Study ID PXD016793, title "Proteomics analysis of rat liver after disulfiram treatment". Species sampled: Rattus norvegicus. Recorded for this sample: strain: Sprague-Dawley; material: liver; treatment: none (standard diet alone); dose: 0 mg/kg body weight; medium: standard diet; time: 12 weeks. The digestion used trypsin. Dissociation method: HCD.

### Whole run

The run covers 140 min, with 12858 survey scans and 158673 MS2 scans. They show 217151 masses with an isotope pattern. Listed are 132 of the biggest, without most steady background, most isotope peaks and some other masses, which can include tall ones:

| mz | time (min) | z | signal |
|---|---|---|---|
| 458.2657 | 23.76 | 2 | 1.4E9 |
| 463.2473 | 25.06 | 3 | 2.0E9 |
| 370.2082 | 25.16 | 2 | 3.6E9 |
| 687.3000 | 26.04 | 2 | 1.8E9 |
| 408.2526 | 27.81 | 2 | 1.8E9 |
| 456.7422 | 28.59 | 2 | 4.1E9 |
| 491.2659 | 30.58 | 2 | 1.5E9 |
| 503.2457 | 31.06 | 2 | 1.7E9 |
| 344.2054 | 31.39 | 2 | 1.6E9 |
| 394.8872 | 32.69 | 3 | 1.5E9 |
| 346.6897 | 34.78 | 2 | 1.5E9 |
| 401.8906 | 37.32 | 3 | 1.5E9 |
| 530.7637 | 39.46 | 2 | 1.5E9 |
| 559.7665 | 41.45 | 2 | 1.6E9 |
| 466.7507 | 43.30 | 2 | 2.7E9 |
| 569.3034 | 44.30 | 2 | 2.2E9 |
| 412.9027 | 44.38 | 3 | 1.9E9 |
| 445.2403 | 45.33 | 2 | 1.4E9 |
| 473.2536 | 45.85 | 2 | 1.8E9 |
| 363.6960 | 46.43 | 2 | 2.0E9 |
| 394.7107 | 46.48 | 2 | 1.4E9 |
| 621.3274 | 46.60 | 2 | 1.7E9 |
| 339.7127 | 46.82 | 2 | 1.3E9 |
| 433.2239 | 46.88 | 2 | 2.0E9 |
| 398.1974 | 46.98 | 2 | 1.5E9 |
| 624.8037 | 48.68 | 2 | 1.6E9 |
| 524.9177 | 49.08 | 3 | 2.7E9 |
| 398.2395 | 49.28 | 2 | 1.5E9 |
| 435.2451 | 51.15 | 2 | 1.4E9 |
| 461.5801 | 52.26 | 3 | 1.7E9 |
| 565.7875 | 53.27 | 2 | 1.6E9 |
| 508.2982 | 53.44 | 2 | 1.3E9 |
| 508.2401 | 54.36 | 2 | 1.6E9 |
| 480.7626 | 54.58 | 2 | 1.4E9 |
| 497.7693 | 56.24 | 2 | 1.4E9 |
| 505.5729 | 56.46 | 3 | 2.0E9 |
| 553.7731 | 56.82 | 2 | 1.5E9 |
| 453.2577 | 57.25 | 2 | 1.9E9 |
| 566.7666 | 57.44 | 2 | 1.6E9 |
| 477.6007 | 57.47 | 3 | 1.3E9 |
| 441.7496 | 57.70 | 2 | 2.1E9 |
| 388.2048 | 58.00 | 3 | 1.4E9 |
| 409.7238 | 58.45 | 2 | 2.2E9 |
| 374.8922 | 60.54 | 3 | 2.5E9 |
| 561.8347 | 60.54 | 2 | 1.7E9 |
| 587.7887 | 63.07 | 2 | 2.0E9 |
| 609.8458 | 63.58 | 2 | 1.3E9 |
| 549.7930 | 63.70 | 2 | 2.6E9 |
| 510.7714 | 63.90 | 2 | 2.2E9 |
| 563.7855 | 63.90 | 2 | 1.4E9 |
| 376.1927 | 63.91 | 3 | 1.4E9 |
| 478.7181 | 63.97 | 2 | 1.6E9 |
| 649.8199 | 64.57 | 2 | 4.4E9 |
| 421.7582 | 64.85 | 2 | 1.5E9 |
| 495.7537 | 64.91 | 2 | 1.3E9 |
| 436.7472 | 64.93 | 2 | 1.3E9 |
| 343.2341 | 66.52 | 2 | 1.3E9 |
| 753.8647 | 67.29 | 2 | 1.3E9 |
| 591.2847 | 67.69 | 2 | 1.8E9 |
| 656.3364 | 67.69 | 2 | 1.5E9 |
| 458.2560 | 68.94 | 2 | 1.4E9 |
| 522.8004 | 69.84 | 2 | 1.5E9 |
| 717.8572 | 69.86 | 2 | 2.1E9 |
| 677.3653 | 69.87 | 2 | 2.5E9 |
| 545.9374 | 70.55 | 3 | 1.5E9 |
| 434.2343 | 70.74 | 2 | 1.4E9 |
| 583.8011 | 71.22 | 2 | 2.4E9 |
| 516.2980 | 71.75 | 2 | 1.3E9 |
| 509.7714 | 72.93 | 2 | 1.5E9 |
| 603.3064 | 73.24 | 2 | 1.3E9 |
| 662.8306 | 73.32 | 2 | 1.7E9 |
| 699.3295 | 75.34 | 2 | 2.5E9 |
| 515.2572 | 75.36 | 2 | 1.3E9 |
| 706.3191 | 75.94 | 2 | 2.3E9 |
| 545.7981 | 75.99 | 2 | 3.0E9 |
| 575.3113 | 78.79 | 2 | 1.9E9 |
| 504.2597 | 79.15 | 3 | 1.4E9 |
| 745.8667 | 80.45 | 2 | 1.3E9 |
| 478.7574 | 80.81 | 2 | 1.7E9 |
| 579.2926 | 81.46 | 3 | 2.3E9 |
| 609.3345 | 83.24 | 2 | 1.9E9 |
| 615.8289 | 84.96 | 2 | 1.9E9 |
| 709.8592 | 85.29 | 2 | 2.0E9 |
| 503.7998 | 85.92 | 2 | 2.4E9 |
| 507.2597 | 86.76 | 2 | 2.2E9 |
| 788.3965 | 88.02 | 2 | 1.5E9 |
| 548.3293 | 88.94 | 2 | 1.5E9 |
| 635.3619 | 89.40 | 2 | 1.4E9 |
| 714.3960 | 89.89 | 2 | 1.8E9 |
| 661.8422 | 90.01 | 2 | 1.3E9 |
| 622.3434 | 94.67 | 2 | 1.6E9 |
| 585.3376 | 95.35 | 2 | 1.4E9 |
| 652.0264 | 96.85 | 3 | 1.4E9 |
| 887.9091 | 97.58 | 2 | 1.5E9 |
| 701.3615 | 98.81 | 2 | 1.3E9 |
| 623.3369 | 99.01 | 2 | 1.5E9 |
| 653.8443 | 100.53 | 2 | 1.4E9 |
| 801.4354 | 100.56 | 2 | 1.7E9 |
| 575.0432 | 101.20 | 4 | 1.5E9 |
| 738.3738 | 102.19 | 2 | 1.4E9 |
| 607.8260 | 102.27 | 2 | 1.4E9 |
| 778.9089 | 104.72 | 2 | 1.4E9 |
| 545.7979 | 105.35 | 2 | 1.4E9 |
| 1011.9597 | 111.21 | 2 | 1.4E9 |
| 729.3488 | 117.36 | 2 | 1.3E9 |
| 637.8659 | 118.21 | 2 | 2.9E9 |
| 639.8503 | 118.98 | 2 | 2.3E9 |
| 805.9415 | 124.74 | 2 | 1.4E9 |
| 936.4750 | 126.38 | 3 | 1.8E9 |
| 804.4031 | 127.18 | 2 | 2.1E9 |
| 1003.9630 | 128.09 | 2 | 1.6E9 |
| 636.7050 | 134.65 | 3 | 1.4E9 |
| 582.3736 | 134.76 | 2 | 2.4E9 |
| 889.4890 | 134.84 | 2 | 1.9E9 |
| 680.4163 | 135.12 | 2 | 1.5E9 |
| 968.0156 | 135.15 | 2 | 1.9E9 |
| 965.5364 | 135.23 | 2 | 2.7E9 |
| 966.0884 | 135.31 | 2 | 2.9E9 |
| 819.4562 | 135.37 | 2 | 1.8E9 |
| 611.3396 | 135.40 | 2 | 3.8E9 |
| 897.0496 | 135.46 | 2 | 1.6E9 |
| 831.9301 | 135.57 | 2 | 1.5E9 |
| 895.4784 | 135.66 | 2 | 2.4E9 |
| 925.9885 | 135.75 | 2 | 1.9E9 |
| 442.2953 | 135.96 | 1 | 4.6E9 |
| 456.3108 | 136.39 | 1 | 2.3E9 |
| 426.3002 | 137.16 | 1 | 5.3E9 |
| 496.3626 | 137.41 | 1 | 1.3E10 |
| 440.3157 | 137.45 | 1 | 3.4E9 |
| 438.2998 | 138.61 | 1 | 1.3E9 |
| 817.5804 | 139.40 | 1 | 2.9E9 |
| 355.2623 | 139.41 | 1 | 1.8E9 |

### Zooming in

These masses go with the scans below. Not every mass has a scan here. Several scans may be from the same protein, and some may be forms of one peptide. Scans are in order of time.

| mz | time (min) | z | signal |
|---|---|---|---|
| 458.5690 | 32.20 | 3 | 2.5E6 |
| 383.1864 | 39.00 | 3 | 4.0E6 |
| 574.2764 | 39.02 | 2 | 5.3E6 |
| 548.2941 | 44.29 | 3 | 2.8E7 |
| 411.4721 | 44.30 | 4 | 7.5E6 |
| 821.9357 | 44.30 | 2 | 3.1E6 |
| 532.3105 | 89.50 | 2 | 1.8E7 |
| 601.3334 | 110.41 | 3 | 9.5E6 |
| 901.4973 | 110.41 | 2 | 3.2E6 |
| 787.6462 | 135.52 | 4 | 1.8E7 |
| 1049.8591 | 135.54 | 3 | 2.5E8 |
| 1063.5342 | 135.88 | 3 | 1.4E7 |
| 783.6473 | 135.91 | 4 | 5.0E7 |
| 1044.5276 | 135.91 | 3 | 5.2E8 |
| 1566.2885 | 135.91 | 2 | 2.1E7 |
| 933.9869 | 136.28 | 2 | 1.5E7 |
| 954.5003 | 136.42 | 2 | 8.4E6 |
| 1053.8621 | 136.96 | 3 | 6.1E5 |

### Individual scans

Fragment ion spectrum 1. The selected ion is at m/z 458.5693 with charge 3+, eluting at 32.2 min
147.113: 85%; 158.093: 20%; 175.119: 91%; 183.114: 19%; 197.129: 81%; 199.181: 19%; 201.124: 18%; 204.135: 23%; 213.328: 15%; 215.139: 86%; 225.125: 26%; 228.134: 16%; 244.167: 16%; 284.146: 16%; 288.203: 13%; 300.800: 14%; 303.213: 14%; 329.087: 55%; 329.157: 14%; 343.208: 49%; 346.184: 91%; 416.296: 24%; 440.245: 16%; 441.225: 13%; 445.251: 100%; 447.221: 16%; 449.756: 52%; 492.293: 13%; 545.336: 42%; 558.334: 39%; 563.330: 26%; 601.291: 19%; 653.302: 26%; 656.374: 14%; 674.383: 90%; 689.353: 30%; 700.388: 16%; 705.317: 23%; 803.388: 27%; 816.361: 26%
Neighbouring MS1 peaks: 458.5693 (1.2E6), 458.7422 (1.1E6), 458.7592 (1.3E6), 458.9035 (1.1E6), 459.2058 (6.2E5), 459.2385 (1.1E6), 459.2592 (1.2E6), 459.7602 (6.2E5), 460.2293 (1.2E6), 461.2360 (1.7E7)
Sequences that fit:
  KSHGQDYLVGNR [0.90]
From: Glutathione S-transferase alpha-3 (Gsta3, P04904) (or a close relative)
Annotated peaks: y1-NH3 (158.09) | y1 (175.12) | y3-NH3 (329.16) | y3 (346.18) | y4 (445.25) | y5 (558.33) | b6 (653.30) | b7 (816.36)

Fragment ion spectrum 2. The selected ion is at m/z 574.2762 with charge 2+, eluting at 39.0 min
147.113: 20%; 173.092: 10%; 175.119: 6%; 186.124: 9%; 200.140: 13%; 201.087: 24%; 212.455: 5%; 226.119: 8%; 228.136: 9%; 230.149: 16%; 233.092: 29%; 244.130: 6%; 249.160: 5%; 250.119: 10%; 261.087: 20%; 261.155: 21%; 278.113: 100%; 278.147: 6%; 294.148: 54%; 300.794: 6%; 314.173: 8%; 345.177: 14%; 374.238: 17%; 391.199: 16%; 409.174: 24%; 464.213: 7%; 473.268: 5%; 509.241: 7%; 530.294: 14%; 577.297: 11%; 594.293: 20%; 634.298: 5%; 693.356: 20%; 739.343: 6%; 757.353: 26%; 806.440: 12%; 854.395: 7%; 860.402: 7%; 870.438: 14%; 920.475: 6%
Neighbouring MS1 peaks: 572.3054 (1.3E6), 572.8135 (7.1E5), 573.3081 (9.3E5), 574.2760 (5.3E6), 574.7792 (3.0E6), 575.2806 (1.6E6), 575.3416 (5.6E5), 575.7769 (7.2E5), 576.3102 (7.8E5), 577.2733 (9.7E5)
Sequences that fit:
  YNLYGKDM[Oxidation]K [0.99]
From: Glutathione S-transferase alpha-3 (Gsta3, P04904) (or a close relative)
Annotated peaks: y1 (147.11) | int. GK (186.12) | int. NL-CO (200.14) | int. NL (228.14) | y2-CH4SO (230.15) | int. KD (244.13) | a2 (250.12) | b2-NH3 (261.09) | b2 (278.11) | y2 (294.15) | y3-CH4SO (345.18) | b3 (391.20) | y3 (409.17) | int. YGKD (464.21) | y4-CH4SO (473.27) | y5-CH4SO (530.29) | y5 (594.29) | y6-CH4SO (693.36) | y6-H2O (739.34) | y6 (757.35) | y7-CH4SO (806.44) | y7 (870.44)

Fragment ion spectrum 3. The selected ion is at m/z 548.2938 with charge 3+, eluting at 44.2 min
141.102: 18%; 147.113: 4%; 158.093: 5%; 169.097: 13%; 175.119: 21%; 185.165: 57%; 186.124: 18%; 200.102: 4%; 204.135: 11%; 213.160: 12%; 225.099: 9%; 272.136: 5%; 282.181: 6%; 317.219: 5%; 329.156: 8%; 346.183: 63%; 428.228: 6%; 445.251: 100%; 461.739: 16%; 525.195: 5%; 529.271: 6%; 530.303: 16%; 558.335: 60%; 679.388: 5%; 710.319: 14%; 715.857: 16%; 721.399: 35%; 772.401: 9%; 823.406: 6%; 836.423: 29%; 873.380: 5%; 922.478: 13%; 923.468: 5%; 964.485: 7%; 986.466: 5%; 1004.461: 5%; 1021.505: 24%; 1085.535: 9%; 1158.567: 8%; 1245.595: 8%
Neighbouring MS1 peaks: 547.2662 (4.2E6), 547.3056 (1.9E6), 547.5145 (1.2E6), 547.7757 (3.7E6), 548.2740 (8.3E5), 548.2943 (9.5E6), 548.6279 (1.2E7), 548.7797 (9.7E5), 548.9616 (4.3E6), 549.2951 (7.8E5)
Against scan 1, the neutral mass is about 269.17 Da heavier. Recurring here: that scan's y1, y3, y4 and y5. Shifted by that mass: scan 1's b6 to 922.48 (b8 here), b7 to 1085.54 (b9 here).
Sequences that fit:
  VLK[Carbamidomethyl]SHGQDYLVGNR [0.85]
From: Glutathione S-transferase alpha-3 (Gsta3, P04904) (or a close relative)
Annotated peaks: y1-NH3 (158.09) | y1 (175.12) | a2 (185.17) | b2 (213.16) | int. SH (225.10) | y2-NH3 (272.14) | y3-NH3 (329.16) | y3 (346.18) | y4-NH3 (428.23) | y4 (445.25) | b8++ (461.74) | y5 (558.34) | b6 (679.39) | y12++ (715.86) | y6 (721.40) | y13++ (772.40) | y7 (836.42) | b8 (922.48) | y8 (964.49) | y9 (1021.51) | b9 (1085.54) | y10 (1158.57) | y11 (1245.60)

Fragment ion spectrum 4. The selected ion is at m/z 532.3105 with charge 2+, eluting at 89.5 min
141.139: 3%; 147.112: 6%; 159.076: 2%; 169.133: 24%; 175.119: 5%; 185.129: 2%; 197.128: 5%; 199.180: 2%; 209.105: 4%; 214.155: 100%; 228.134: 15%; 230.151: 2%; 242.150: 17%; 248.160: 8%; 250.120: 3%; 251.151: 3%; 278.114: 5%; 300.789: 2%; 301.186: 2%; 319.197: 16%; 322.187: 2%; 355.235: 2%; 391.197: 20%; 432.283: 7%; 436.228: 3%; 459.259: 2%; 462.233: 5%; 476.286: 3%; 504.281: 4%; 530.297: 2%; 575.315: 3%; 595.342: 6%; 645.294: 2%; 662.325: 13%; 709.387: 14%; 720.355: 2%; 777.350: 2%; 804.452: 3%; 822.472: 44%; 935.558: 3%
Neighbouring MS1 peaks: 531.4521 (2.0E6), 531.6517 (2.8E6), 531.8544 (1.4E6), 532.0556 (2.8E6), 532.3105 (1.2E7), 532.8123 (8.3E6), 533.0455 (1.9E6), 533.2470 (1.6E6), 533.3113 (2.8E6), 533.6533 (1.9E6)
Sequences that fit:
  [Carbamidomethyl]-AILNYIATK [0.80]
From: Glutathione S-transferase alpha-3 (Gsta3, P04904) (or a close relative), if the peptide is right
Annotated peaks: y1 (147.11) | int. IA (185.13) | a2 (214.16) | int. LN (228.13) | y2-H2O (230.15) | b2 (242.15) | y2 (248.16) | int. NY-CO (250.12) | int. NY (278.11) | y3-H2O (301.19) | y3 (319.20) | b3 (355.24) | int. LNY (391.20) | y4 (432.28) | int. NYIA (462.23) | int. ILNY (504.28) | y5 (595.34) | y6 (709.39) | y7 (822.47) | y8 (935.56)

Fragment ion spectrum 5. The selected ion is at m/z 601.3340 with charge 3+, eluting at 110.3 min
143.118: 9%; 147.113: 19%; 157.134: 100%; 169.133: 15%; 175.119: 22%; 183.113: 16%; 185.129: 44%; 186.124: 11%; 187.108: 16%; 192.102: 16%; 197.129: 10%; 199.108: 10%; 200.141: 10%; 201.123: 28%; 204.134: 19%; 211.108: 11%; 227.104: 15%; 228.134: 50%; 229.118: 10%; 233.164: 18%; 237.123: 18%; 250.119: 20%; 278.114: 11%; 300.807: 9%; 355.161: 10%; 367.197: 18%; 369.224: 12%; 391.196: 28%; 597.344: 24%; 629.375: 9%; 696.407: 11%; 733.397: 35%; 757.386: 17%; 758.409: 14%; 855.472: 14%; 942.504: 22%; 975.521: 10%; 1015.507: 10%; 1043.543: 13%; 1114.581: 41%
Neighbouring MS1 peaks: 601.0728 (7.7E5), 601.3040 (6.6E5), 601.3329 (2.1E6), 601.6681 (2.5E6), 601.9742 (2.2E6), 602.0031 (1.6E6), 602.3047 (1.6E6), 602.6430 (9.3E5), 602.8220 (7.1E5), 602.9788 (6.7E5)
Sequences that fit:
  AILNYIATK[Carbamidomethyl]YNLYGK [0.90]
From: Glutathione S-transferase alpha-3 (Gsta3, P04904) (or a close relative)
Annotated peaks: y1 (147.11) | a2 (157.13) | b2 (185.13) | y2-H2O (186.12) | y2-NH3 (187.11) | y2 (204.13) | y3 (367.20) | int. LNY (391.20) | y6 (757.39) | y7 (942.50) | y8 (1043.54) | y9 (1114.58)

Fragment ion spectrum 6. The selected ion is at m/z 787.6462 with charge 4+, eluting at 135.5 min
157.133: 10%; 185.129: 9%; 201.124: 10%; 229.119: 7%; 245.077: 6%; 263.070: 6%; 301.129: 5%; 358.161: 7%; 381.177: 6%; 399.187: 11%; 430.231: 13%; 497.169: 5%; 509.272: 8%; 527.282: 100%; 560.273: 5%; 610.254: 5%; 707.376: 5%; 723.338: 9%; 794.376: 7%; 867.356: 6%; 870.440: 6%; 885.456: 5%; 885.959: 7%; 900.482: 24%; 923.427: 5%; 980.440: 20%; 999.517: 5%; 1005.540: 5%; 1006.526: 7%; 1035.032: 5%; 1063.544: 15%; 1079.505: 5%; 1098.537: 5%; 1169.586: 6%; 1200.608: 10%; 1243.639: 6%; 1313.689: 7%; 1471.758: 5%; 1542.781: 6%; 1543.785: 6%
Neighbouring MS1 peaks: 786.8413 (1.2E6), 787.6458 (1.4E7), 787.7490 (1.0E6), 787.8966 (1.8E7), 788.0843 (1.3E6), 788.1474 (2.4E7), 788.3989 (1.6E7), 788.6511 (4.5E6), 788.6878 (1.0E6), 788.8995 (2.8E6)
Sequences that fit:
  ALIDM[Oxidation]YAEGVADLDEIVLHYPYIPPGEK [0.99]
From: Glutathione S-transferase alpha-3 (Gsta3, P04904)
Annotated peaks: a2 (157.13) | b2 (185.13) | int. ID-CO (201.12) | int. ID (229.12) | int. DE (245.08) | int. DM[Oxidation] (263.07) | int. HY (301.13) | int. LDE (358.16) | int. PPGE (381.18) | y4 (430.23) | int. DM[Oxidation]YA (497.17) | y5-H2O (509.27) | y5 (527.28) | b5 (560.27) | b6 (723.34) | b7 (794.38) | y15++ (885.46) | y15++ iso1 (885.96) | y8 (900.48) | b8 (923.43) | b9 (980.44) | y17++ (999.52) | y18++ (1035.03) | y9 (1063.54) | b10 (1079.51) | y10 (1200.61) | y11 (1313.69)

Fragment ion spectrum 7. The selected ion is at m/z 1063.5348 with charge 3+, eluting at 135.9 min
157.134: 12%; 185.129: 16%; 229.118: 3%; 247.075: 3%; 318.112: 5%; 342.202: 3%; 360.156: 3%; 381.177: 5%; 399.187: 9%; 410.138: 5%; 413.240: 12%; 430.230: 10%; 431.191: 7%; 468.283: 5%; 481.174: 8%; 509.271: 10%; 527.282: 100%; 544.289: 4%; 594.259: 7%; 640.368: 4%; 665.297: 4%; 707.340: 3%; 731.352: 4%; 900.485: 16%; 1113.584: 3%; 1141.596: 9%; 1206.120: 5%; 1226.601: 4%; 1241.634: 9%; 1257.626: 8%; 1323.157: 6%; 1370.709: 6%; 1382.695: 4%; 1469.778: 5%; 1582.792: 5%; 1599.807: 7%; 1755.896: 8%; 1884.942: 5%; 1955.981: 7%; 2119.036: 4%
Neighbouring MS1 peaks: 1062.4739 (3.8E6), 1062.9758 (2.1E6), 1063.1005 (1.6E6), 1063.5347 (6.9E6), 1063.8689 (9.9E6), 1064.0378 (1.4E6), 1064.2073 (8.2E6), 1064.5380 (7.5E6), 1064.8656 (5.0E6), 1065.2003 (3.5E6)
Sequences that fit:
  ALIDMYAEGVADLDEIVLH[Carbamidomethyl]YPYIPPGEK [0.40]
From: Glutathione S-transferase alpha-3 (Gsta3, P04904), if the peptide is right
Annotated peaks: a2 (157.13) | b2 (185.13) | int. ID (229.12) | int. DM (247.08) | int. LID (342.20) | int. IDM (360.16) | int. PPGE (381.18) | int. DMY (410.14) | b4 (413.24) | y4 (430.23) | int. DMYA (481.17) | y5-H2O (509.27) | y5 (527.28) | y6 (640.37) | b6 (707.34) | y8 (900.49) | y20++ (1141.60) | y21++ (1206.12) | y22++ (1241.63) | y10 (1257.63) | y23++ (1323.16) | y11 (1370.71) | y12 (1469.78)

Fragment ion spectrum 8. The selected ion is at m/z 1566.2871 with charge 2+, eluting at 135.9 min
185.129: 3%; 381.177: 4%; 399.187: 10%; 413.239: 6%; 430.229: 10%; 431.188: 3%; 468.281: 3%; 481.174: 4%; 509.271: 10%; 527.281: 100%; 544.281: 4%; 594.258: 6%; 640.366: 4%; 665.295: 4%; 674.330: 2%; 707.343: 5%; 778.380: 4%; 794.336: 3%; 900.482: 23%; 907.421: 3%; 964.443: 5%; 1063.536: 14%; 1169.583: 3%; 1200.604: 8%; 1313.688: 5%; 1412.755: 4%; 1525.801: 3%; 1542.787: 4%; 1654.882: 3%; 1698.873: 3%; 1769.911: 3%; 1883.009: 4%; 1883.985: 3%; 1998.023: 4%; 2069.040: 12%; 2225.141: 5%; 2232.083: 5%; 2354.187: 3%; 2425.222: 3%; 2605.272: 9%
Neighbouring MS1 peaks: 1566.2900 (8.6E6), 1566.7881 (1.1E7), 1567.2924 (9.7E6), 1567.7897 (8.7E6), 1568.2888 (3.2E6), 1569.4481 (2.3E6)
Against scan 6, this peptide measures about 16.00 Da lighter. Shared peaks include scan 6's b2, y4, y5, y8, y9, y10 and y11. Moved by the same mass: scan 6's b5 to 544.28, b6 to 707.34, b7 to 778.38, b8 to 907.42, b9 to 964.44.
Sequences that fit:
  ALIDMYAEGVADLDEIVLHYPYIPPGEK [0.99]
From: Glutathione S-transferase alpha-3 (Gsta3, P04904)
Annotated peaks: b2 (185.13) | int. PPGE (381.18) | b4 (413.24) | y4 (430.23) | int. DMYA (481.17) | y5-H2O (509.27) | y5 (527.28) | b5 (544.28) | y6 (640.37) | b6 (707.34) | b7 (778.38) | y8 (900.48) | b8 (907.42) | b9 (964.44) | y9 (1063.54) | y10 (1200.60) | y11 (1313.69) | y12 (1412.76) | y14 (1654.88) | y15 (1769.91) | y16 (1883.01) | y17 (1998.02) | b19 (2069.04) | y20 (2225.14) | b20 (2232.08) | y21 (2354.19) | y22 (2425.22) | b23 (2605.27)

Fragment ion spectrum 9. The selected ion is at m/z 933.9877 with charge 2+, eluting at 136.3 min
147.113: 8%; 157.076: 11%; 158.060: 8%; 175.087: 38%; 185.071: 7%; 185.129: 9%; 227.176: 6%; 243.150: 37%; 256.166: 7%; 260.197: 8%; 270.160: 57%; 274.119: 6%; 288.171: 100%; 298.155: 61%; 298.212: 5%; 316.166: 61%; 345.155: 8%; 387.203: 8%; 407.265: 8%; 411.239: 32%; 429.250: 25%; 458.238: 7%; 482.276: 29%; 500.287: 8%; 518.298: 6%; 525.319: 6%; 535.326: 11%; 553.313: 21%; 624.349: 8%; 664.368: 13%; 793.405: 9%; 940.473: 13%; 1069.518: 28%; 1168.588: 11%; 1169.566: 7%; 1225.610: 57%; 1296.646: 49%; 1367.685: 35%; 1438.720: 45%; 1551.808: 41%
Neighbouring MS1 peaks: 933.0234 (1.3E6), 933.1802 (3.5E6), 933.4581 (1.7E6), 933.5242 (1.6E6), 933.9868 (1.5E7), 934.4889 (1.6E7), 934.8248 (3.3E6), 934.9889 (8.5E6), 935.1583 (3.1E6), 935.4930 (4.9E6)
Sequences that fit:
  W[Oxidation]LLAAAGVEFEEQFLK [0.75]
From: Glutathione S-transferase alpha-3 (Gsta3, P04904), if the peptide is right
Annotated peaks: y1 (147.11) | a1 (175.09) | int. LA (185.13) | int. LL (227.18) | int. LAA (256.17) | y2 (260.20) | a2 (288.17) | b2-H2O (298.16) | int. LLA (298.21) | b2 (316.17) | y3 (407.27) | b3-H2O (411.24) | b3 (429.25) | b4-H2O (482.28) | b4 (500.29) | y4-NH3 (518.30) | y4 (535.33) | b5-H2O (553.31) | b6-H2O (624.35) | y5 (664.37) | y6 (793.41) | y7 (940.47) | y8 (1069.52) | y9 (1168.59) | y10 (1225.61) | y11 (1296.65) | y12 (1367.69) | y13 (1438.72) | y14 (1551.81)

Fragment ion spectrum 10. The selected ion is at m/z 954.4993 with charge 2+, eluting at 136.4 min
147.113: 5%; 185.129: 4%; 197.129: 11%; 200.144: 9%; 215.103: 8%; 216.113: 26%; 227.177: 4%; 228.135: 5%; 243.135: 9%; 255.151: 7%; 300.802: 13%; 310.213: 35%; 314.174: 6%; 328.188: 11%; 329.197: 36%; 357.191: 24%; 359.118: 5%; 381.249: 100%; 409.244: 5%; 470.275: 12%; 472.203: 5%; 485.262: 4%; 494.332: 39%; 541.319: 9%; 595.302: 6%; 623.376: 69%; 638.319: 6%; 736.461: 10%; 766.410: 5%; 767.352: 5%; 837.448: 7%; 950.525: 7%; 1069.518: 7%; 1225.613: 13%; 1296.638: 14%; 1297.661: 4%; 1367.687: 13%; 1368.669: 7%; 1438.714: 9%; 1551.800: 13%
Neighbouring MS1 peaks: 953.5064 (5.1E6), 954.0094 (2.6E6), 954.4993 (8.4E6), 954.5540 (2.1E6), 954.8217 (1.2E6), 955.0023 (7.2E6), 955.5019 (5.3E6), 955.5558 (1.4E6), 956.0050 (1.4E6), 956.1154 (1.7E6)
Sequences that fit:
  [Carbamidomethyl]-WLLAAAGVEFEEQFLK [0.35]
From: Glutathione S-transferase alpha-3 (Gsta3, P04904), if the peptide is right
Annotated peaks: y1 (147.11) | a1 (216.11) | int. AGV (228.14) | a2 (329.20) | b2 (357.19) | b3 (470.28) | b4 (541.32) | y8 (1069.52) | y10 (1225.61) | y11 (1296.64) | y12 (1367.69) | y13 (1438.71) | y14 (1551.80)

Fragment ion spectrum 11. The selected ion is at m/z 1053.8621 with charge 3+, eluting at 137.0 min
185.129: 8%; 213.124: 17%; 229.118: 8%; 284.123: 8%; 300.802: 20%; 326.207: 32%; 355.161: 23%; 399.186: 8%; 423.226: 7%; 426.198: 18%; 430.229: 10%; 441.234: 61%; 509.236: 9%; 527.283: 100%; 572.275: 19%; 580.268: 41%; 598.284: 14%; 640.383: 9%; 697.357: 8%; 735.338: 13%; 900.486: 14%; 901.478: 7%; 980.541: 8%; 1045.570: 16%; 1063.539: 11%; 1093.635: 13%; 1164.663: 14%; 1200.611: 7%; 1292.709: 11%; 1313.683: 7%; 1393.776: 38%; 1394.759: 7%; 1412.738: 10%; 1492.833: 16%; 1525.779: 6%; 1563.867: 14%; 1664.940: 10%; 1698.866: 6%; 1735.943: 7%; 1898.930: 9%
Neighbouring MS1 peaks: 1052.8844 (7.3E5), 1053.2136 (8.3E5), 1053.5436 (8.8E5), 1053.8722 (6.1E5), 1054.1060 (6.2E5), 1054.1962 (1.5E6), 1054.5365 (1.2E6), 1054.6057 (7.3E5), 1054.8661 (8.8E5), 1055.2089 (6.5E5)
Sequences that fit:
  [Formyl]-ALIDMYAEGVADLDEIVLHYPYIPPGEK [0.40]
From: Glutathione S-transferase alpha-3 (Gsta3, P04904), if the peptide is right
Annotated peaks: a2 (185.13) | b2 (213.12) | int. ID (229.12) | int. PGE (284.12) | b3 (326.21) | b4-H2O (423.23) | y4 (430.23) | b4 (441.23) | y5 (527.28) | b5 (572.28) | b6 (735.34) | y8 (900.49) | y9 (1063.54) | y10 (1200.61) | y11 (1313.68) | y12-H2O (1394.76) | y12 (1412.74)

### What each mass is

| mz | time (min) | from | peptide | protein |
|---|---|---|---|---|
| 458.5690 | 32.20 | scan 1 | KSHGQDYLVGNR | Gsta3 (or a close relative) |
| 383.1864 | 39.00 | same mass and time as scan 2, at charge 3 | YNLYGKDM[Oxidation]K | Gsta3 (or a close relative) |
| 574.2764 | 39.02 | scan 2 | YNLYGKDM[Oxidation]K | Gsta3 (or a close relative) |
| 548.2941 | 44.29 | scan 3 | VLK[Carbamidomethyl]SHGQDYLVGNR | Gsta3 (or a close relative) |
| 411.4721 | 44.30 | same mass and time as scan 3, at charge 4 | VLK[Carbamidomethyl]SHGQDYLVGNR | Gsta3 (or a close relative) |
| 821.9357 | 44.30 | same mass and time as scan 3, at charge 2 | VLK[Carbamidomethyl]SHGQDYLVGNR | Gsta3 (or a close relative) |
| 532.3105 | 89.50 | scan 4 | [Carbamidomethyl]-AILNYIATK (uncertain) | Gsta3 (or a close relative), if the peptide is right |
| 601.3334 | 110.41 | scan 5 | AILNYIATK[Carbamidomethyl]YNLYGK | Gsta3 (or a close relative) |
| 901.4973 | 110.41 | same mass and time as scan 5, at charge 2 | AILNYIATK[Carbamidomethyl]YNLYGK | Gsta3 (or a close relative) |
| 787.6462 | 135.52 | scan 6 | ALIDM[Oxidation]YAEGVADLDEIVLHYPYIPPGEK | Gsta3 |
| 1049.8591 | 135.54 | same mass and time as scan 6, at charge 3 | ALIDM[Oxidation]YAEGVADLDEIVLHYPYIPPGEK | Gsta3 |
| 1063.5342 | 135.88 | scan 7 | ALIDMYAEGVADLDEIVLH[Carbamidomethyl]YPYIPPGEK (only a guess) | Gsta3, if the peptide is right |
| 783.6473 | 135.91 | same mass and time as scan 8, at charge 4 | ALIDMYAEGVADLDEIVLHYPYIPPGEK | Gsta3 |
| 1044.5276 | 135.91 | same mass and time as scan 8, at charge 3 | ALIDMYAEGVADLDEIVLHYPYIPPGEK | Gsta3 |
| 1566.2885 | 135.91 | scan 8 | ALIDMYAEGVADLDEIVLHYPYIPPGEK | Gsta3 |
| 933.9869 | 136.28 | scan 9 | W[Oxidation]LLAAAGVEFEEQFLK (uncertain) | Gsta3, if the peptide is right |
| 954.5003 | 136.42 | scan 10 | [Carbamidomethyl]-WLLAAAGVEFEEQFLK (only a guess) | Gsta3, if the peptide is right |
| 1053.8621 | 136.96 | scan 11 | [Formyl]-ALIDMYAEGVADLDEIVLHYPYIPPGEK (only a guess) | Gsta3, if the peptide is right |

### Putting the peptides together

- Scans 1, 2, 3, 5, 6 and 8: 5 peptides of Glutathione S-transferase alpha-3 (Gsta3, P04904). These scans cover residues 70-87, 90-117 and 139-152 of its 221 residues. 4 of the peptides could also come from a close relative. Scans 4, 7, 9, 10 and 11 may belong here too.